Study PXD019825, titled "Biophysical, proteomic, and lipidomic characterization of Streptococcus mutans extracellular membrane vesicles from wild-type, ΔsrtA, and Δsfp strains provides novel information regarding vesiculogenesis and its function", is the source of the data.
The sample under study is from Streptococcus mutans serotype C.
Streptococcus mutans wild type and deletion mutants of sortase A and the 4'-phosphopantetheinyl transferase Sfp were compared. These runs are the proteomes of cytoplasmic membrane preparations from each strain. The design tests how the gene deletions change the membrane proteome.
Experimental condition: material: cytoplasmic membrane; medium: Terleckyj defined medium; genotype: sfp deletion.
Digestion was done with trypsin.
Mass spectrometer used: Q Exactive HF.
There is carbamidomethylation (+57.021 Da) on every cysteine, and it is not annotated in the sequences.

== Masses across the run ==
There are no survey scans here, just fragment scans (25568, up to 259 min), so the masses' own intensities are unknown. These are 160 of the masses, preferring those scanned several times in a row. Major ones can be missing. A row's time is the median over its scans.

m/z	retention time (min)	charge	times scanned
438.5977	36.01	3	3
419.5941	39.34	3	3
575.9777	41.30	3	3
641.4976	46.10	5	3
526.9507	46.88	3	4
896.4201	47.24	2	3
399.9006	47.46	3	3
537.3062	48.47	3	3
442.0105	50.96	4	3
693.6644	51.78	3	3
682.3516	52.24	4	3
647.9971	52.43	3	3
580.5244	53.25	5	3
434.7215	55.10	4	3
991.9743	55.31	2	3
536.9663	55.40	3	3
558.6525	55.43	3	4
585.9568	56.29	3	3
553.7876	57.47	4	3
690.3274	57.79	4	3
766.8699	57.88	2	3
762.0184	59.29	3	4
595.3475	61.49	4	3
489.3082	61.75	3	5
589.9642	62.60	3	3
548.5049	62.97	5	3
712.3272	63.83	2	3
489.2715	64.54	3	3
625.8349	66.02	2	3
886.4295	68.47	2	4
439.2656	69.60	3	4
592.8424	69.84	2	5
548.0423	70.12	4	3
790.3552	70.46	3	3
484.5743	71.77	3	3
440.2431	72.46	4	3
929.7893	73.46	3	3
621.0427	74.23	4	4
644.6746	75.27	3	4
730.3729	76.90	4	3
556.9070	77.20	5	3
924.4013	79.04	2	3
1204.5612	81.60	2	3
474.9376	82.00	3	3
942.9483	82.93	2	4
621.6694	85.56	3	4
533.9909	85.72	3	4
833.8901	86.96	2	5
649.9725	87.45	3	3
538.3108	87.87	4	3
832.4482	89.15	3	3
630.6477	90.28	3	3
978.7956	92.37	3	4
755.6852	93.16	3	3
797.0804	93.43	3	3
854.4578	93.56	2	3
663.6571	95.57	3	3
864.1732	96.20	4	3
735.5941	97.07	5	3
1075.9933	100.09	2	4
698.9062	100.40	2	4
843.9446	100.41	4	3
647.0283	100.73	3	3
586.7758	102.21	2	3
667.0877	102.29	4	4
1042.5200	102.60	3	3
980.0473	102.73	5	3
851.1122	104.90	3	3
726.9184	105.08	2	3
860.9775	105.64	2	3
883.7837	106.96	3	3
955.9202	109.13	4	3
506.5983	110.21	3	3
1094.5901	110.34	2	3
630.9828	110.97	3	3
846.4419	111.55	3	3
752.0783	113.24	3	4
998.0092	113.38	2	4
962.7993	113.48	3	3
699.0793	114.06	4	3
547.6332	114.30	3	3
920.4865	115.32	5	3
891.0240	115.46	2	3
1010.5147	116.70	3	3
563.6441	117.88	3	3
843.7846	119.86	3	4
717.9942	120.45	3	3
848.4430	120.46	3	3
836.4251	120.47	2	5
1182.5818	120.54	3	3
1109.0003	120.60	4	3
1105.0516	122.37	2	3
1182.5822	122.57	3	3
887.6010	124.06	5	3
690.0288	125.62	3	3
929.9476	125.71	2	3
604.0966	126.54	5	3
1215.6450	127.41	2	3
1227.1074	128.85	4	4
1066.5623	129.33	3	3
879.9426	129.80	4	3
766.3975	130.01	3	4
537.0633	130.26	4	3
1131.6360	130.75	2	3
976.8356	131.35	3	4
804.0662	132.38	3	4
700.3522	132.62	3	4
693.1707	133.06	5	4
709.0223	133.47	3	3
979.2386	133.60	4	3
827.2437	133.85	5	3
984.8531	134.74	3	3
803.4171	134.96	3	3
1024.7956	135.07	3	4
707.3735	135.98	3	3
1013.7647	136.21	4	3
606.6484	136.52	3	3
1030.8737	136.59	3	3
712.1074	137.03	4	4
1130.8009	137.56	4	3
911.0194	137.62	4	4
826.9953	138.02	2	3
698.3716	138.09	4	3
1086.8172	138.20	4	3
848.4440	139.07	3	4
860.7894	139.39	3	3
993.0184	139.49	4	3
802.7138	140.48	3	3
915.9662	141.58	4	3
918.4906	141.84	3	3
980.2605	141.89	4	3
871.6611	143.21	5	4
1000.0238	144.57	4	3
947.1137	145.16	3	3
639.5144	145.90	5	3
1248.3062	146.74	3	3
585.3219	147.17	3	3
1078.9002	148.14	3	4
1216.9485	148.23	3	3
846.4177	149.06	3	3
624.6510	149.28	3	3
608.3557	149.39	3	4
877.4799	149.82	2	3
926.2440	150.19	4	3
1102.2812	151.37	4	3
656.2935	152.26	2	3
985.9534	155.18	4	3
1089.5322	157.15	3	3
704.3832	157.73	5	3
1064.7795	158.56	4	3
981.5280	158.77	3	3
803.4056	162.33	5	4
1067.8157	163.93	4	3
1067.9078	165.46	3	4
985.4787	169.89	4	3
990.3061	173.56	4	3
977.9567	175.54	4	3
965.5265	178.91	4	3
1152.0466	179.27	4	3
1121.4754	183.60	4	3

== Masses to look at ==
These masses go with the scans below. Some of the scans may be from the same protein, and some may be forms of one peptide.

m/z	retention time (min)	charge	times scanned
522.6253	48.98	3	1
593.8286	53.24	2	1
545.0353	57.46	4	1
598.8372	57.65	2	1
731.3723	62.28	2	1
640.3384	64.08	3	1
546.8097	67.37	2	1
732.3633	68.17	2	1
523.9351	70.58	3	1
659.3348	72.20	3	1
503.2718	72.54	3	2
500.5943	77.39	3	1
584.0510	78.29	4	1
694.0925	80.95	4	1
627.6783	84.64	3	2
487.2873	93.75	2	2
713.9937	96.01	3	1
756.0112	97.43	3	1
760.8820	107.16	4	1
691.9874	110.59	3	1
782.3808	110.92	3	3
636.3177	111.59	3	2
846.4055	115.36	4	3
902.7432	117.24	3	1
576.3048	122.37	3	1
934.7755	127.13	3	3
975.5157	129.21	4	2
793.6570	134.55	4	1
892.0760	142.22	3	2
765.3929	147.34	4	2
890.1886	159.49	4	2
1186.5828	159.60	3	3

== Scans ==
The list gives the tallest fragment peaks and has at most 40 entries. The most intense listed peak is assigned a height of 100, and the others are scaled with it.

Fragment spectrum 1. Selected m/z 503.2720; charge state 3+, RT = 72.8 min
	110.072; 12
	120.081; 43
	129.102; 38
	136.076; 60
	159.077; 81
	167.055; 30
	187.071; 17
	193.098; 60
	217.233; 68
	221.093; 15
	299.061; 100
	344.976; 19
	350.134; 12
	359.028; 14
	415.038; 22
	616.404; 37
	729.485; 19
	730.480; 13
Peptide matches: no reliable match

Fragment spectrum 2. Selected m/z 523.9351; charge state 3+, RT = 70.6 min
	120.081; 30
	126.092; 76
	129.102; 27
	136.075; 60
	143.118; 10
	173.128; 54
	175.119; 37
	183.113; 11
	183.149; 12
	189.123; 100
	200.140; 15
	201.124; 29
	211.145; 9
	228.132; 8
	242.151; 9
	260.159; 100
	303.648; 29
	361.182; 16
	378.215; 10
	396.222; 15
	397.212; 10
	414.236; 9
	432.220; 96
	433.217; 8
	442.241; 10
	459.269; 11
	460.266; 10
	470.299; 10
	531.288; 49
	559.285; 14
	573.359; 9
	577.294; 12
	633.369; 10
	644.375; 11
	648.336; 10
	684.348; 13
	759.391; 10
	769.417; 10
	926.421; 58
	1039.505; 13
Peptide matches: {"KSDIFGYDLVAGER": 0.99}
Fragment matches:
120.081 → imm F
136.075 → imm Y
175.119 → y1
228.132 → int. VAG
361.182 → y3
432.220 → y4
531.288 → y5
644.375 → y6
648.336 → b6
759.391 → y7
926.421 → b8
1039.505 → b9

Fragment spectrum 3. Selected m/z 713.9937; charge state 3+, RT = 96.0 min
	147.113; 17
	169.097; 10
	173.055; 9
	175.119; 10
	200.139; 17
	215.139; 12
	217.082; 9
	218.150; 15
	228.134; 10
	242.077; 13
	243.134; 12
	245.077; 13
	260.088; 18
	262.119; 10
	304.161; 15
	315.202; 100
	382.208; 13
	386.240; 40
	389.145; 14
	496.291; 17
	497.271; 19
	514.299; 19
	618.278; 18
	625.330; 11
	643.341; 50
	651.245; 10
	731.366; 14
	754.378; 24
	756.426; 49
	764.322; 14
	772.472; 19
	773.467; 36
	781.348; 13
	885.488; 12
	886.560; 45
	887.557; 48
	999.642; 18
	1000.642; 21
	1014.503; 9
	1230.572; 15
Peptide matches: {"DGSFFNIETDEELEQAPAK": 0.99}
Fragment matches:
147.113 → y1
169.097 → int. AP
173.055 → b2
200.139 → y2-H2O
215.139 → int. IE-CO
217.082 → int. TD
218.150 → y2
228.134 → int. NI
242.077 → b3-H2O
243.134 → int. IE
245.077 → int. DE
260.088 → b3
262.119 → int. FN
315.202 → y3
386.240 → y4
389.145 → b4-H2O
497.271 → y5-NH3
514.299 → y5
625.330 → y6-H2O
643.341 → y6
651.245 → b6-NH3
756.426 → y7
764.322 → b7-NH3
781.348 → b7
1014.503 → y9
1230.572 → y11

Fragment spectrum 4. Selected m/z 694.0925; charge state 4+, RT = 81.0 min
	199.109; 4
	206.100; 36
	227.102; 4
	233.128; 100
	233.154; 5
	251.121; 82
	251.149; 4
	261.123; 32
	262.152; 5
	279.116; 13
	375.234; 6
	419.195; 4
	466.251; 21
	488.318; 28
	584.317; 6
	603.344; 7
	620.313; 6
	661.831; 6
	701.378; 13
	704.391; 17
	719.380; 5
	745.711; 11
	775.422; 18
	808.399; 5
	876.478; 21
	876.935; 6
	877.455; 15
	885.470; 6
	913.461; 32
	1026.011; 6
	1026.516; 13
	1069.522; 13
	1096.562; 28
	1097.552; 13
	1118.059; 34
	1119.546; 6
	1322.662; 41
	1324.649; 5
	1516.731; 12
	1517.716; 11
Peptide matches: {"MFPYPSGAGLHVGHPEGYTATDILSR": 0.99}
Fragment matches:
199.109 → int. PE-CO
227.102 → int. PE
233.128 → int. PY-CO
251.121 → a2
251.149 → int. LH
261.123 → int. PY
262.152 → y2
279.116 → b2
375.234 → y3
488.318 → y4
603.344 → y5
661.831 → y12 2+
704.391 → y6
745.711 → y22 3+
775.422 → y7
808.399 → y15 2+
876.478 → y8
876.935 → y16 2+
1026.011 → y20 2+
1026.516 → y20 2+ M+1
1069.522 → y21 2+
1096.562 → y10
1118.059 → y22 2+
1322.662 → y12
1516.731 → y14

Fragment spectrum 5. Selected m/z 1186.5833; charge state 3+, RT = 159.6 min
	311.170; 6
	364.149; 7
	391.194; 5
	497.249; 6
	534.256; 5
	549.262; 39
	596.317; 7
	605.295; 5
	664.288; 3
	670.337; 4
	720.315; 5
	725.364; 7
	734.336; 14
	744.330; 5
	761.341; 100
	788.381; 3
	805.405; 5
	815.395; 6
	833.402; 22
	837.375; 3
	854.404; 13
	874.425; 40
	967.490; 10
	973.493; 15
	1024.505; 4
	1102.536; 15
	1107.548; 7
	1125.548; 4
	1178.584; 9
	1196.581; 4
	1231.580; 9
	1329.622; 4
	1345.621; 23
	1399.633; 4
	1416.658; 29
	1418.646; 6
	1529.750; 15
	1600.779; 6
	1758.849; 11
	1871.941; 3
Peptide matches: {"GLAYEAEVPVNWVEELGTAIANEEVLPDGTSER": 0.99}
Fragment matches:
311.170 → int. PVN
364.149 → int. AYE
391.194 → y3
497.249 → int. PVNW
534.256 → b5
549.262 → y5
596.317 → int. PVNWV
605.295 → b6
664.288 → y6
725.364 → int. PVNWVE
734.336 → b7
761.341 → y7
805.405 → a8
815.395 → b8-H2O
833.402 → b8
874.425 → y8
973.493 → y9
1102.536 → y10
1125.548 → b11-H2O
1231.580 → y11
1345.621 → y12
1399.633 → y13-NH3
1416.658 → y13
1529.750 → y14
1600.779 → y15
1758.849 → y17
1871.941 → y18

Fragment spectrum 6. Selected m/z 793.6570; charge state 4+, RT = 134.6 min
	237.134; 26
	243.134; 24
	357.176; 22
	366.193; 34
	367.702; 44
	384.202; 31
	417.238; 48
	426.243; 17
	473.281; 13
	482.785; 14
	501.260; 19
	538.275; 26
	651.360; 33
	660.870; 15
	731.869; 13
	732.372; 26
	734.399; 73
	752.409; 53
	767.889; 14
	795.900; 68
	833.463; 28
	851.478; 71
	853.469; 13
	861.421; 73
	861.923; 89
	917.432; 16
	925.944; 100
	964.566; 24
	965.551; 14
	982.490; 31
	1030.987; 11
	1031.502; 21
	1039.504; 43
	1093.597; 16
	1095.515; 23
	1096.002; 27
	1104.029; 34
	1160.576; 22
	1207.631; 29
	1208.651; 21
Peptide matches: none found
Some peaks fit a peptide that may have been co-isolated: HVFPGLTVLENLEMGAFLSNNREENLAR, 4+, precursor 793.41. Ions: b2 237.134, b3 384.202, y4 473.281, b5 538.275, b6 651.360, b7 752.409, b8 851.478, b9 964.566, b10 1093.597

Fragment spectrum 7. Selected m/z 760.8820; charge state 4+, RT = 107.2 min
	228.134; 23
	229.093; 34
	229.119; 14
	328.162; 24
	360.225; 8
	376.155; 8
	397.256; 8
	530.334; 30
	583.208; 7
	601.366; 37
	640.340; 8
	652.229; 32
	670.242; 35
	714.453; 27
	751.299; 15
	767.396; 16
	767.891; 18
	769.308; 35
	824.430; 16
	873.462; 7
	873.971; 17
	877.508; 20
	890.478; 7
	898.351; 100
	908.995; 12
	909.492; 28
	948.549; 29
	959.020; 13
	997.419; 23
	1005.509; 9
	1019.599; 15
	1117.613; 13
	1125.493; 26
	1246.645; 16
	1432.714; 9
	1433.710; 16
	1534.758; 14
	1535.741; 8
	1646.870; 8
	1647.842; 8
Peptide matches: {"HDGDTGSVEVQVAVLTWEINHLNEHIK": 0.99}
Fragment matches:
228.134 → int. VQ
229.119 → int. VE
376.155 → b8-H2O 2+
397.256 → y3
583.208 → b6
640.340 → y5
652.229 → b7-H2O
670.242 → b7
751.299 → b8-H2O
767.396 → y12 2+
769.308 → b8
873.462 → y14 2+
890.478 → y7
898.351 → b9
908.995 → y15 2+
997.419 → b10
1117.613 → y9
1125.493 → b11
1246.645 → y10
1432.714 → y11
1646.870 → y13

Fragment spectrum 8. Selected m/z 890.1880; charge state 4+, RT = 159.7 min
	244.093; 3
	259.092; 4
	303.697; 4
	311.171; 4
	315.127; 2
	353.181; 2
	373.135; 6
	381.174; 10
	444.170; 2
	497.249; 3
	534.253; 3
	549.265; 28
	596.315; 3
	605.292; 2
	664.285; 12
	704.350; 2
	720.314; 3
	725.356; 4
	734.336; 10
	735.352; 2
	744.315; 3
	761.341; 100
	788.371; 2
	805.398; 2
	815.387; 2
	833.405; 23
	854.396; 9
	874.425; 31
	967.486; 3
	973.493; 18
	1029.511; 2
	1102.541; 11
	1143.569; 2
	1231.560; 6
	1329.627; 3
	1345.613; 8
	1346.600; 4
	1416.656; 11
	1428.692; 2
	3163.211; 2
Same neutral mass as scan 5, in a different charge state and at about the same time. The peaks in common include that scan's y6, y7, y8, y9, y10, y11, y12 and y13.
Peptide matches: {"GLAYEAEVPVNWVEELGTAIANEEVLPDGTSER": 0.99}
Fragment matches:
244.093 → int. NE
259.092 → int. EE
311.171 → int. PVN
315.127 → int. ANE
373.135 → int. NEE
381.174 → y7 2+
444.170 → int. ANEE
497.249 → int. PVNW
534.253 → b5
549.265 → y5
596.315 → int. PVNWV
605.292 → b6
664.285 → y6
725.356 → int. PVNWVE
734.336 → b7
744.315 → y7-NH3
761.341 → y7
815.387 → b8-H2O
833.405 → b8
874.425 → y8
973.493 → y9
1029.511 → b10
1102.541 → y10
1143.569 → b11
1231.560 → y11
1329.627 → b12
1345.613 → y12
1416.656 → y13
1428.692 → b13

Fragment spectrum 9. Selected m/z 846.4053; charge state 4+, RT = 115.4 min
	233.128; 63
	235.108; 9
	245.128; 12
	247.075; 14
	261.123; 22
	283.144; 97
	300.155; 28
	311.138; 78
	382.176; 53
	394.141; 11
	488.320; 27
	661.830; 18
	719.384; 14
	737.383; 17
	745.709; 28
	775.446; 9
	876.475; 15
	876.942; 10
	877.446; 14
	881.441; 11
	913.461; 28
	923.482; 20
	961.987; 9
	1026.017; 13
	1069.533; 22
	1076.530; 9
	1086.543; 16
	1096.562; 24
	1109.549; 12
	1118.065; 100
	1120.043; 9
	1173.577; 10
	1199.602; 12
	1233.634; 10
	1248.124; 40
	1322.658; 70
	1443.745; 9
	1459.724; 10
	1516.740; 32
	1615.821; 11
Compared with scan 4, this peptide measures about 609.25 Da heavier. Shared peaks include scan 4's y12, y12 2+, y14, y16 2+, y20 2+, y21 2+, y22 2+ and y22 3+.
Peptide matches: {"FYALDMFPYPSGAGLHVGHPEGYTATDILSR": 0.90}
Fragment matches:
233.128 → int. PY-CO
235.108 → int. YA
245.128 → y2-NH3
247.075 → int. DM
261.123 → int. PY
283.144 → a2
300.155 → int. ALD
311.138 → b2
382.176 → b3
394.141 → int. DMF
488.320 → y4
661.830 → y12 2+
745.709 → y22 3+
775.446 → y7
876.475 → y8
876.942 → y16 2+
877.446 → y16 2+ M+1
881.441 → y25 3+
961.987 → y18 2+
1026.017 → y20 2+
1069.533 → y21 2+
1096.562 → y10
1109.549 → y22-NH3 2+
1118.065 → y22 2+
1199.602 → y23 2+
1248.124 → y24 2+
1322.658 → y12
1459.724 → y13
1516.740 → y14
1615.821 → y15

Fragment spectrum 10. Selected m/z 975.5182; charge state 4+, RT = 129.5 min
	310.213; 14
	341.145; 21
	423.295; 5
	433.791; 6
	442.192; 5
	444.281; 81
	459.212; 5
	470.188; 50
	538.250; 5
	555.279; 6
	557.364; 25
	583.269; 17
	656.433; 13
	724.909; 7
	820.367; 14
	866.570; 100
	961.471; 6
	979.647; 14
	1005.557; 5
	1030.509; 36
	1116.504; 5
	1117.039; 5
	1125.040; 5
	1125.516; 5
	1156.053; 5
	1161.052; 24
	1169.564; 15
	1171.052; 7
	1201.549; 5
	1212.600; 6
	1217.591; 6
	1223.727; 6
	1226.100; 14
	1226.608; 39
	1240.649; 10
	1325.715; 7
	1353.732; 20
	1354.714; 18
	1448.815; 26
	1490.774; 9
Peptide matches: {"QRYWGEPIPIIHWEDGTSTALPENELPLVLPVTK": 0.90}
Fragment matches:
310.213 → int. PLV
341.145 → int. PEN
423.295 → int. LPLV
433.791 → y8 2+
444.281 → y4
459.212 → b7 2+
470.188 → int. PENE
555.279 → b9-H2O 2+
557.364 → y5
583.269 → int. PENEL
656.433 → y6
724.909 → y13 2+
820.367 → b6
866.570 → y8
979.647 → y9
1030.509 → b8
1125.040 → b19-H2O 2+
1125.516 → b19-NH3 2+
1161.052 → b20-NH3 2+
1169.564 → b20 2+
1217.591 → b21-NH3 2+
1226.100 → b21 2+
1226.608 → b21 2+ M+1
1240.649 → b10
1353.732 → b11
1448.815 → y13
1490.774 → b12

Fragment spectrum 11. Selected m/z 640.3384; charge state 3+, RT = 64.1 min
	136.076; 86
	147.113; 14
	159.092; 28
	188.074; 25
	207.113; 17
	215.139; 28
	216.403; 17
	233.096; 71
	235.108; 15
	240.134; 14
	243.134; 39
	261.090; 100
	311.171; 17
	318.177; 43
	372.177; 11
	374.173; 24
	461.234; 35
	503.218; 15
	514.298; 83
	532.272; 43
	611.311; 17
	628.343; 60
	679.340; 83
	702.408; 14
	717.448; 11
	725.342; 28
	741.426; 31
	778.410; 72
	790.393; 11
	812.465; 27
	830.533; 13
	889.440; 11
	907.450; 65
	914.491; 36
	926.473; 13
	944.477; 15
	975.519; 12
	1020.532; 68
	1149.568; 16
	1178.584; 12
Peptide matches: no reliable match

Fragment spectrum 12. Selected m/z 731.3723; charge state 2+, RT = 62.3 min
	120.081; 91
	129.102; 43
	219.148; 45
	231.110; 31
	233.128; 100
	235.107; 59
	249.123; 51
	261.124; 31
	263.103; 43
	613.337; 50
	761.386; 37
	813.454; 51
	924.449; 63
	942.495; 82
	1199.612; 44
Peptide matches: {"DFGSIESIHSITR": 0.90}
Fragment matches:
120.081 → imm F
235.107 → a2
263.103 → b2
613.337 → y5
813.454 → y7
942.495 → y8

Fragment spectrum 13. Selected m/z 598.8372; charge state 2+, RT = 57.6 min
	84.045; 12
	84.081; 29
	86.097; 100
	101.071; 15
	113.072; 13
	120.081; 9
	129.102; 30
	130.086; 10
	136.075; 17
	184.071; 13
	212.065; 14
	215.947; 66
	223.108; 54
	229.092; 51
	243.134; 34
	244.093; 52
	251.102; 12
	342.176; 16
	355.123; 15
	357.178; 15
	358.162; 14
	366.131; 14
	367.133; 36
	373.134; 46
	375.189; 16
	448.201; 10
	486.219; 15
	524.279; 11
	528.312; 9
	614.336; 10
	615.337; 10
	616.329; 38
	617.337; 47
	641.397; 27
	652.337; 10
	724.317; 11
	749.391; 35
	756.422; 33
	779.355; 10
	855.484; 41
Peptide matches: {"NNIVDLGPNLK": 0.99}
Fragment matches:
84.081 → imm K-NH3
86.097 → imm L/I
129.102 → y1-H2O
130.086 → y1-NH3
212.065 → b2-NH3
229.092 → b2
342.176 → b3
528.312 → y5
641.397 → y6
756.422 → y7
855.484 → y8

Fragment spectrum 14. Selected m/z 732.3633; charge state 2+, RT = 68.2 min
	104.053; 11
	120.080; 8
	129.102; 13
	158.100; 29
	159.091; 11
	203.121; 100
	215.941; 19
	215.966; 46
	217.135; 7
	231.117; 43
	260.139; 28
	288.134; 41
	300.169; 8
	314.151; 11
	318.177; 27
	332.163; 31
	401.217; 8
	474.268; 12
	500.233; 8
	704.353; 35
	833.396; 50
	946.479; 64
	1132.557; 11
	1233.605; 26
Peptide matches: {"MVTWLETEGVGNK": 0.99}
Fragment matches:
104.053 → imm M
129.102 → y1-H2O
159.091 → imm W
203.121 → a2
231.117 → b2
260.139 → int. TW-CO
288.134 → int. TW
300.169 → int. WL
314.151 → b3-H2O
318.177 → y3
332.163 → b3
401.217 → int. TWL
474.268 → y5
500.233 → b4-H2O
704.353 → y7
833.396 → y8
946.479 → y9
1132.557 → y10
1233.605 → y11

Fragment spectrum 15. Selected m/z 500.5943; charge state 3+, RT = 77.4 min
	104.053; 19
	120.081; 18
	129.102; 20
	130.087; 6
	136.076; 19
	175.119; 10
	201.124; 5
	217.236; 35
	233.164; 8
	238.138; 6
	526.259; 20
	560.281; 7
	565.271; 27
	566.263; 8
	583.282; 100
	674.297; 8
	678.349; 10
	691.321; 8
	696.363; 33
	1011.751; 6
Peptide matches: {"LFNQGMILGTSYR": 0.99}
Fragment matches:
104.053 → imm M
120.081 → imm F
136.076 → imm Y
175.119 → y1
233.164 → a2
526.259 → y4
560.281 → b5
565.271 → y5-H2O
583.282 → y5
674.297 → b6-NH3
678.349 → y6-H2O
691.321 → b6
696.363 → y6

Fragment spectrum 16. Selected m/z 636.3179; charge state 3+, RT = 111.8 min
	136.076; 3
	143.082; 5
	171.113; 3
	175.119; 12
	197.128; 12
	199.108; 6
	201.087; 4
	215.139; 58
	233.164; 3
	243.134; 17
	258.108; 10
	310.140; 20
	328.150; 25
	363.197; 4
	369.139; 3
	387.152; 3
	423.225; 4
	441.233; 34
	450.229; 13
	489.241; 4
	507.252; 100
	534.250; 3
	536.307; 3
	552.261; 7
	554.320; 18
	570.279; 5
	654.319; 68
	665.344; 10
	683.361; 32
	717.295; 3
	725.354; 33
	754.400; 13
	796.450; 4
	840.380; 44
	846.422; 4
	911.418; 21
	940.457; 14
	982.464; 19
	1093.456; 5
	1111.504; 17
Peptide matches: {"EIPTELIEAADAFGSTSR": 0.99}
Fragment matches:
143.082 → int. AA
171.113 → int. PT-CO
175.119 → y1
199.108 → int. PT
201.087 → int. EA
215.139 → a2
243.134 → b2
258.108 → int. AAD
310.140 → int. PTE-H2O
328.150 → int. PTE
363.197 → y3
387.152 → int. EAAD
423.225 → b4-H2O
441.233 → b4
450.229 → y4
489.241 → y5-H2O
507.252 → y5
552.261 → b5-H2O
554.320 → int. PTELI
570.279 → b5
654.319 → y6
665.344 → b6-H2O
683.361 → b6
725.354 → y7
796.450 → b7
840.380 → y8
911.418 → y9
982.464 → y10
1111.504 → y11

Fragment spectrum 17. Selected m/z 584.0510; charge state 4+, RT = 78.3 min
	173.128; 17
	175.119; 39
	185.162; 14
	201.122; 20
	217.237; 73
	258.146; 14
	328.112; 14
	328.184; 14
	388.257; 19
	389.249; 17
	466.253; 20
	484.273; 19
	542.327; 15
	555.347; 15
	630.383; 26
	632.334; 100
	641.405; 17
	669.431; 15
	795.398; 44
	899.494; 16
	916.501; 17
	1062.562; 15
Peptide matches: {"SLKNVVNPDDVVEQYGADTLR isolated at M+1": 0.90}
Fragment matches:
173.128 → a2
175.119 → y1
201.122 → b2
328.112 → int. PDD
328.184 → int. VVE
389.249 → y3
542.327 → b5
632.334 → y6
641.405 → b6
795.398 → y7

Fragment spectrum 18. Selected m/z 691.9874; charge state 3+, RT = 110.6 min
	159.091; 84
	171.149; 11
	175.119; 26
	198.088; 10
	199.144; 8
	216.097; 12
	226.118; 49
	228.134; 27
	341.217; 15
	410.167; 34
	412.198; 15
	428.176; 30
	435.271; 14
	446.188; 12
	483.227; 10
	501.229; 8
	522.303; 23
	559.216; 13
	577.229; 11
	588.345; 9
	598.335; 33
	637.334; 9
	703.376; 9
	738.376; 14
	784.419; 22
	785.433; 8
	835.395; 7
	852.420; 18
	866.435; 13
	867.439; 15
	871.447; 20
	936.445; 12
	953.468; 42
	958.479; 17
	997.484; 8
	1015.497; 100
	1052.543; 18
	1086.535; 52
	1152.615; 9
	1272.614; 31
Peptide matches: {"ETNTMPQWAGSSWYFLR": 0.99}
Fragment matches:
159.091 → imm W
175.119 → y1
198.088 → int. TN-H2O
216.097 → int. TN
226.118 → int. PQ
412.198 → int. PQW
428.176 → b4-H2O
435.271 → y3
446.188 → b4
559.216 → b5-H2O
577.229 → b5
598.335 → y4
784.419 → y5
871.447 → y6
958.479 → y7
997.484 → y8-H2O
1015.497 → y8
1086.535 → y9
1272.614 → y10
Probable co-eluting peptide: VQLVGDDFFVTNTDYLAR, 3+, precursor 691.68. Ions: b2 228.134, b3 341.217, y4 522.303, y5 637.334, y6 738.376, y7 852.420, y8 953.468, y9 1052.543

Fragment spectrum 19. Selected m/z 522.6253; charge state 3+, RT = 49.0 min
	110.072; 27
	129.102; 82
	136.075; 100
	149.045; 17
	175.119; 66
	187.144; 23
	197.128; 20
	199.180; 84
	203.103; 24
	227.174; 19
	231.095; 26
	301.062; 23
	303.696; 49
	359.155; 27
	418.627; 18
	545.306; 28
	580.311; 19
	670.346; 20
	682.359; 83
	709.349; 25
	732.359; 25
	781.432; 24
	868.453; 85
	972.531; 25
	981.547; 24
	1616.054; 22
Peptide matches: {"ILTEQLSVHQIER": 0.99}
Fragment matches:
110.072 → imm H
175.119 → y1
199.180 → a2
203.103 → int. TE-CO
227.174 → b2
231.095 → int. TE
359.155 → int. TEQ
545.306 → y4
670.346 → y11 2+
682.359 → y5
781.432 → y6
868.453 → y7
981.547 → y8

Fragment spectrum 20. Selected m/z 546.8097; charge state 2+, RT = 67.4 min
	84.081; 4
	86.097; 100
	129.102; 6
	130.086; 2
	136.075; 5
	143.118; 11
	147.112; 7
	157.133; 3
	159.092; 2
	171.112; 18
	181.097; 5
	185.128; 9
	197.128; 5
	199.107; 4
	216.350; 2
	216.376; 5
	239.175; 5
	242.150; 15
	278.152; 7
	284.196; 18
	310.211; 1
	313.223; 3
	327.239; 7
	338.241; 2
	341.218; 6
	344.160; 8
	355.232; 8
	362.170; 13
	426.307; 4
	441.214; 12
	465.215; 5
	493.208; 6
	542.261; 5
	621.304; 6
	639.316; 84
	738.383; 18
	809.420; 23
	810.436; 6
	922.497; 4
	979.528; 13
Peptide matches: {"LGLAVPTYMK": 0.99}
Fragment matches:
84.081 → imm K-NH3
86.097 → imm L/I
129.102 → y1-H2O
130.086 → y1-NH3
136.075 → imm Y
143.118 → a2
147.112 → y1
157.133 → int. LA-CO
171.112 → b2
181.097 → int. PT-H2O
185.128 → int. LA
197.128 → int. VP
199.107 → int. PT
242.150 → int. GLA
278.152 → y2
284.196 → b3
327.239 → a4
341.218 → int. GLAV
344.160 → int. PTY-H2O
355.232 → b4
362.170 → int. PTY
441.214 → y3
493.208 → int. PTYM
542.261 → y4
621.304 → y5-H2O
639.316 → y5
738.383 → y6
809.420 → y7
922.497 → y8
979.528 → y9

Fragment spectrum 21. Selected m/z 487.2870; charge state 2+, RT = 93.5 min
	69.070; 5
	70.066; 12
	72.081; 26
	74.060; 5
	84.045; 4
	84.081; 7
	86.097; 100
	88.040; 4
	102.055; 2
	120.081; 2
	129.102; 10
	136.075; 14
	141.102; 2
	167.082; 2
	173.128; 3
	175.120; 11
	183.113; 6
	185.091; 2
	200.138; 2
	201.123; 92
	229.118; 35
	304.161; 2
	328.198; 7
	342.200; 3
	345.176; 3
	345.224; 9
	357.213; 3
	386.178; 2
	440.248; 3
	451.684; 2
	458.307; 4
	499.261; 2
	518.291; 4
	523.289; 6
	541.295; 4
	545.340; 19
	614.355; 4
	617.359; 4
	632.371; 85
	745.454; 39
Peptide matches: {"DLISSLGLR": 0.99}
Fragment matches:
86.097 → imm L/I
88.040 → a1
175.120 → y1
201.123 → a2
229.118 → b2
328.198 → y3-NH3
342.200 → b3
345.176 → int. SSLG
345.224 → y3
458.307 → y4
545.340 → y5
614.355 → y6-H2O
632.371 → y6
745.454 → y7

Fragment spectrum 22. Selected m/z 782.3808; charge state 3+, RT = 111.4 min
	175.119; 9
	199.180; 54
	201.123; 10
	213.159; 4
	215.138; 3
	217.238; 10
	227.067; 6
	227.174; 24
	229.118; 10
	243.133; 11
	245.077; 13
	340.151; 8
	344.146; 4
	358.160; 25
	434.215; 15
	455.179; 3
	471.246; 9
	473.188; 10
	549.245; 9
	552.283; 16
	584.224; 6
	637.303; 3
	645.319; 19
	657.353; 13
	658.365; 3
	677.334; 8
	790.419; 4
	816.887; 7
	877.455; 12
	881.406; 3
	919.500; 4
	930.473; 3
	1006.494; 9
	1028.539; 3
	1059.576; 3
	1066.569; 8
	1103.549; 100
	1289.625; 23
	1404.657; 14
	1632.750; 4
Peptide matches: {"LLEDLEDLDWPESIKDMQR": 0.99}
Fragment matches:
175.119 → y1
199.180 → a2
201.123 → int. SI
215.138 → int. LE-CO
227.067 → int. ED-H2O
227.174 → b2
229.118 → int. DL
243.133 → int. LE
245.077 → int. ED
340.151 → int. LED-H2O
344.146 → int. DLD
358.160 → int. LED
434.215 → y3
471.246 → b4
473.188 → int. DLED
549.245 → y4
552.283 → y9 2+
645.319 → y10 2+
677.334 → y5
790.419 → y6
816.887 → y13 2+
877.455 → y7
881.406 → y14 2+
1006.494 → y8
1103.549 → y9
1289.625 → y10
1404.657 → y11
1632.750 → y13

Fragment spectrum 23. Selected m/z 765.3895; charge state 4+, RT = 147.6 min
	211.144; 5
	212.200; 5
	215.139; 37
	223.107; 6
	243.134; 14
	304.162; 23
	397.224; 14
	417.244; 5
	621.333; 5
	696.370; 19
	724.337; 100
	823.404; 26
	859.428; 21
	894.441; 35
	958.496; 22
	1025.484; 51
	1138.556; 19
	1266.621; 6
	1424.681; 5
Peptide matches: {"EIPIWIADYVLASYGTGAIMAVPAHDER": 0.90}
Fragment matches:
211.144 → int. IP
215.139 → a2
243.134 → b2
304.162 → y2
397.224 → int. PIW
621.333 → b5-H2O
696.370 → int. PIWIAD
724.337 → y6
823.404 → y7
894.441 → y8
1025.484 → y9
1138.556 → y10
1266.621 → y12
1424.681 → y14

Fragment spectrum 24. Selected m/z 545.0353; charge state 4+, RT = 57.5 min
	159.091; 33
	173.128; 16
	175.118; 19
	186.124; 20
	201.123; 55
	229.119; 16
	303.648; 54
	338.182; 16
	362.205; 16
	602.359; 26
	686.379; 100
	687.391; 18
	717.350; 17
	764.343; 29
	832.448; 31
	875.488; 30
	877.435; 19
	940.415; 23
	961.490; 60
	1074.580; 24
Peptide matches: {"AAAIDKM[+15.9949]VTWLETEGVGNKK": 0.90}
Fragment matches:
159.091 → imm W
186.124 → a3
602.359 → y6
717.350 → b7
832.448 → y8
961.490 → y9
1074.580 → y10

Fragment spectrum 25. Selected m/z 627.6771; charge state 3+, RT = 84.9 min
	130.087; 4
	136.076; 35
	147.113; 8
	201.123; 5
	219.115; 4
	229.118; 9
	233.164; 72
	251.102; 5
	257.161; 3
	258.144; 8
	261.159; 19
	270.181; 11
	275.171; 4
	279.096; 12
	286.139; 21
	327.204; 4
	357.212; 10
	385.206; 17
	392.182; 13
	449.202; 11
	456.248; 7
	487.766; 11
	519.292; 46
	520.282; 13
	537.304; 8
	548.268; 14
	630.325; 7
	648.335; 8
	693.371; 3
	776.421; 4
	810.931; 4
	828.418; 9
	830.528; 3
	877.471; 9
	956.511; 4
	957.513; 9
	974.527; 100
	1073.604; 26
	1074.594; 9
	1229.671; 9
Peptide matches: {"FLYDLGVVPTKEPFQK": 0.99}
Fragment matches:
130.087 → y1-NH3
136.076 → imm Y
147.113 → y1
201.123 → int. DL-CO
229.118 → int. DL
233.164 → a2
251.102 → int. YD-CO
257.161 → y2-H2O
258.144 → y2-NH3
261.159 → b2
270.181 → int. LGV
275.171 → y2
279.096 → int. YD
286.139 → int. DLG
327.204 → int. PTK
385.206 → int. DLGV
392.182 → int. LYD
449.202 → int. YDLG
487.766 → y8 2+
519.292 → y4
537.304 → y9 2+
630.325 → y5-H2O
648.335 → y5
776.421 → y6
810.931 → y14 2+
877.471 → y7
956.511 → y8-H2O
957.513 → y8-NH3
974.527 → y8
1073.604 → y9
1229.671 → y11

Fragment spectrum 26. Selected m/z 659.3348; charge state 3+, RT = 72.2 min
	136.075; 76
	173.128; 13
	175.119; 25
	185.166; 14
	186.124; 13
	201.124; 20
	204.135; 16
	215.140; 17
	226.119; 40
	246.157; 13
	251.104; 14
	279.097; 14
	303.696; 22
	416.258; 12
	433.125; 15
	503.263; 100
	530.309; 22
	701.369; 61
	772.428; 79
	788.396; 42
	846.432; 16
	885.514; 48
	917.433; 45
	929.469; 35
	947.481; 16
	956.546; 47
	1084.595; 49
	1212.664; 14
Peptide matches: {"ISDDDSMKQAIIENLQR": 0.90}
Fragment matches:
173.128 → a2
175.119 → y1
201.124 → b2
416.258 → y3
530.309 → y4
772.428 → y6
885.514 → y7
956.546 → y8
1084.595 → y9

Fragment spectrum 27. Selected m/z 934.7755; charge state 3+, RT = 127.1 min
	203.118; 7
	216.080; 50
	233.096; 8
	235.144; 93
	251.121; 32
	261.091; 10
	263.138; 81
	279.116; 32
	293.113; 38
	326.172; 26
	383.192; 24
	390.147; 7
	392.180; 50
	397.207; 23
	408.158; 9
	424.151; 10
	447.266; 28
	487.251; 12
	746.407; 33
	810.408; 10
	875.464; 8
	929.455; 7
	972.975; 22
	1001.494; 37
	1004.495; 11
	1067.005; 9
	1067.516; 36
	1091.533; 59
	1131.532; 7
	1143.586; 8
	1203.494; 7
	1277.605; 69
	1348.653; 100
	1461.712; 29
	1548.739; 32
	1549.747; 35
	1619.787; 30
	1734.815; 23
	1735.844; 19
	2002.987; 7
Peptide matches: {"VYEMFMGPLDASIAWSEEGLEGSRK": 0.99}
Fragment matches:
233.096 → int. EM-CO
235.144 → a2
251.121 → int. MF-CO
261.091 → int. EM
263.138 → b2
279.116 → int. MF
293.113 → int. YE
326.172 → int. PLD
383.192 → int. GPLD
390.147 → int. EMF-H2O
392.180 → b3
397.207 → int. PLDA
408.158 → int. EMF
424.151 → int. YEM
447.266 → y4
746.407 → y7
810.408 → y15 2+
875.464 → y8
972.975 → y18 2+
1001.494 → y19 2+
1004.495 → y9
1067.005 → y20 2+
1091.533 → y10
1131.532 → y21-H2O 2+
1277.605 → y11
1348.653 → y12
1461.712 → y13
1548.739 → y14
1549.747 → y14 M+1
1619.787 → y15
1734.815 → y16

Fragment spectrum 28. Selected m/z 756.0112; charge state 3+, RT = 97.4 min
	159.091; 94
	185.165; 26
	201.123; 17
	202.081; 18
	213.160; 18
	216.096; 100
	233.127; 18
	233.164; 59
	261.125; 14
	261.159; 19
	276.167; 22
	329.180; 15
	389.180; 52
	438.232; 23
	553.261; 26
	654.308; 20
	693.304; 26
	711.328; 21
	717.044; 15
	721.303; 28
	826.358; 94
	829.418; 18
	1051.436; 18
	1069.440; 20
Peptide matches: unidentified

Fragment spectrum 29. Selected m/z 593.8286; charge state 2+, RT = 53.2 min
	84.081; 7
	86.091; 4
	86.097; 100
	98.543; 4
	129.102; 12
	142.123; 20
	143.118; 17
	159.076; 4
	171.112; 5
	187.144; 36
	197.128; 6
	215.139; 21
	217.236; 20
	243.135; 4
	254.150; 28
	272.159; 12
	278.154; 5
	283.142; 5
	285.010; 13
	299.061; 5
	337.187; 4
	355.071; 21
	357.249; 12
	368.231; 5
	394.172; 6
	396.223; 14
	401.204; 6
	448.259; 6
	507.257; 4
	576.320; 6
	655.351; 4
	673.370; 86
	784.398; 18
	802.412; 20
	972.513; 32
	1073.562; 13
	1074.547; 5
Peptide matches: {"ITGIEPGAGIMK": 0.99}
Fragment matches:
84.081 → imm K-NH3
86.097 → imm L/I
129.102 → y1-H2O
143.118 → int. GI-CO
159.076 → int. TG
171.112 → int. GI
187.144 → a2
197.128 → b2-H2O
215.139 → b2
243.135 → int. IE
254.150 → b3-H2O
272.159 → b3
278.154 → y2
283.142 → int. PGAG
337.187 → y7 2+
396.223 → int. PGAGI
401.204 → int. TGIE
448.259 → y4
576.320 → y6
673.370 → y7
784.398 → y8-H2O
802.412 → y8
972.513 → y10
1073.562 → y11

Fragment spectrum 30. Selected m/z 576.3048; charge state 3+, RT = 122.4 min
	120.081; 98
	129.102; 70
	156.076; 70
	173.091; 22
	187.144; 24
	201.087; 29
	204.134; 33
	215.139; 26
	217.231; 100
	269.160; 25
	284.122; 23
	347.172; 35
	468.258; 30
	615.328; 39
Peptide matches: {"AETILEVENIFAQIH": 0.90}
Fragment matches:
120.081 → imm F
156.076 → y1
173.091 → a2
187.144 → int. TI-CO
201.087 → b2
215.139 → int. TI
269.160 → y2
284.122 → b3-H2O
347.172 → int. FAQ
468.258 → y4
615.328 → y5

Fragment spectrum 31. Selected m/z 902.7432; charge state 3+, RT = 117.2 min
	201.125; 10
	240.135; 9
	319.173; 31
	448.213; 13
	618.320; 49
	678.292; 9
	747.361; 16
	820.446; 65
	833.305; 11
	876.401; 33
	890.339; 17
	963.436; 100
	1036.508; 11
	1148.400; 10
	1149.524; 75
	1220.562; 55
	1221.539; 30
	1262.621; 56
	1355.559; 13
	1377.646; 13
Peptide matches: {"VYEM[+15.9949]FM[+15.9949]GPLDASIAWSEEGLEGSR": 0.90}
Fragment matches:
201.125 → int. SI
319.173 → y3
448.213 → y4
618.320 → y6
747.361 → y7
876.401 → y8
890.339 → b7
963.436 → y9
1149.524 → y10
1220.562 → y11
1355.559 → b12-H2O

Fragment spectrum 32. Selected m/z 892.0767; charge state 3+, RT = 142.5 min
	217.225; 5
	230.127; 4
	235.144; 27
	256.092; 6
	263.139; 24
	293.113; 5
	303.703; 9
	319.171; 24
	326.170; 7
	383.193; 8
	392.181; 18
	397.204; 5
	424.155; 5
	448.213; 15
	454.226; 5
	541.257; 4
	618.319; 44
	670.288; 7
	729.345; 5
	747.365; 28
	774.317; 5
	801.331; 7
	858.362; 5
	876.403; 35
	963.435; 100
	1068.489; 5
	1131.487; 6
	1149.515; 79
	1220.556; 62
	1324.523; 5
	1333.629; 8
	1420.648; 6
Relative to scan 31, the neutral mass is about 32.00 Da lighter. Recurring here: scan 31's y3, y4, y6, y7, y8, y9, y10 and y11.
Peptide matches: {"VYEMFMGPLDASIAWSEEGLEGSR": 0.99}
Fragment matches:
235.144 → a2
263.139 → b2
293.113 → int. YE
319.171 → y3
326.170 → int. PLD
383.193 → int. GPLD
392.181 → b3
397.204 → int. PLDA
424.155 → int. YEM
448.213 → y4
618.319 → y6
670.288 → b5
729.345 → y7-H2O
747.365 → y7
801.331 → b6
858.362 → b7
876.403 → y8
963.435 → y9
1068.489 → b9
1149.515 → y10
1220.556 → y11
1333.629 → y12

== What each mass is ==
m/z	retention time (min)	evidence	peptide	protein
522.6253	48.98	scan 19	ILTEQLSVHQIER	ParB/RepB/Spo0J family partition protein (A0AAX1K1B7)
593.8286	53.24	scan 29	ITGIEPGAGIMK	ABC transporter permease/substrate binding protein (A0AAX1K4T5)
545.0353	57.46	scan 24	AAAIDKM[+15.9949]VTWLETEGVGNKK	leuS
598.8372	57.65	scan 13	NNIVDLGPNLK	ABC transporter permease/substrate binding protein (A0AAX1K4T5)
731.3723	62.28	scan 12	DFGSIESIHSITR	ABC transporter permease/substrate binding protein (A0AAX1K4T5)
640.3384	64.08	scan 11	unknown	-
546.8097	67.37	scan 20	LGLAVPTYMK	ABC transporter permease/substrate binding protein (A0AAX1K4T5)
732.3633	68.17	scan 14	MVTWLETEGVGNK	leuS
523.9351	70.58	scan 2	KSDIFGYDLVAGER	ParB/RepB/Spo0J family partition protein (A0AAX1K1B7)
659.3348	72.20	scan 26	ISDDDSMKQAIIENLQR	ParB/RepB/Spo0J family partition protein (A0AAX1K1B7)
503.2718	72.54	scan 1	unknown	-
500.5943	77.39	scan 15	LFNQGMILGTSYR	leuS
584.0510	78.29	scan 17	SLKNVVNPDDVVEQYGADTLR isolated at M+1	leuS
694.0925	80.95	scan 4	MFPYPSGAGLHVGHPEGYTATDILSR	leuS
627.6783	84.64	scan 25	FLYDLGVVPTKEPFQK	leuS
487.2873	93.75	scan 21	DLISSLGLR	rpsO
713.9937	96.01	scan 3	DGSFFNIETDEELEQAPAK	leuS
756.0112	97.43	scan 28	unknown	-
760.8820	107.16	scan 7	HDGDTGSVEVQVAVLTWEINHLNEHIK	rpsO
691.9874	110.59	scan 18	ETNTMPQWAGSSWYFLR	leuS
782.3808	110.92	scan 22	LLEDLEDLDWPESIKDMQR	leuS
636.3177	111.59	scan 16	EIPTELIEAADAFGSTSR	ABC transporter permease/substrate binding protein (A0AAX1K4T5)
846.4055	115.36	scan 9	FYALDMFPYPSGAGLHVGHPEGYTATDILSR	leuS
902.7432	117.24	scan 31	VYEM[+15.9949]FM[+15.9949]GPLDASIAWSEEGLEGSR	leuS
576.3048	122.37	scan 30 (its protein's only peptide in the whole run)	AETILEVENIFAQIH	tRNA-dihydrouridine synthase (Q8DW83) (rests on one peptide)
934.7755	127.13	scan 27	VYEMFMGPLDASIAWSEEGLEGSRK	leuS
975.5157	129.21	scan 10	QRYWGEPIPIIHWEDGTSTALPENELPLVLPVTK	leuS
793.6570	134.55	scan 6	unknown	-
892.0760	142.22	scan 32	VYEMFMGPLDASIAWSEEGLEGSR	leuS
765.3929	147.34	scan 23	EIPIWIADYVLASYGTGAIMAVPAHDER	leuS
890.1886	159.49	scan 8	GLAYEAEVPVNWVEELGTAIANEEVLPDGTSER	leuS
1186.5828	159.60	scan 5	GLAYEAEVPVNWVEELGTAIANEEVLPDGTSER	leuS

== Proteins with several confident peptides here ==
- Scans 2, 19 and 26: 3 peptides of ParB/RepB/Spo0J family partition protein (IGS65_007605, A0AAX1K1B7). These scans cover residues 50-63, 83-99 and 182-194 of its 257 residues.
- Scans 3, 4, 5, 8, 9, 10, 14, 15, 17, 18, 22, 23, 24, 25, 27, 31 and 32: 15 peptides of Leucine--tRNA ligase (leuS, Q8DS85). These scans cover residues 34-64, 147-179, 203-221, 319-346, 390-409, 422-455, 487-503, 548-576, 592-610 and 614-659 of its 833 residues.
- Scans 7 and 21: 2 peptides of Small ribosomal subunit protein uS15 (rpsO, Q8DWB3). These scans cover residues 18-44 and 80-88 of its 89 residues.
- Scans 12, 13, 16, 20 and 29: 5 peptides of ABC transporter permease/substrate binding protein (IGS65_002940, A0AAX1K4T5). These scans cover residues 181-198, 391-401, 405-414, 430-441 and 505-517 of its 576 residues.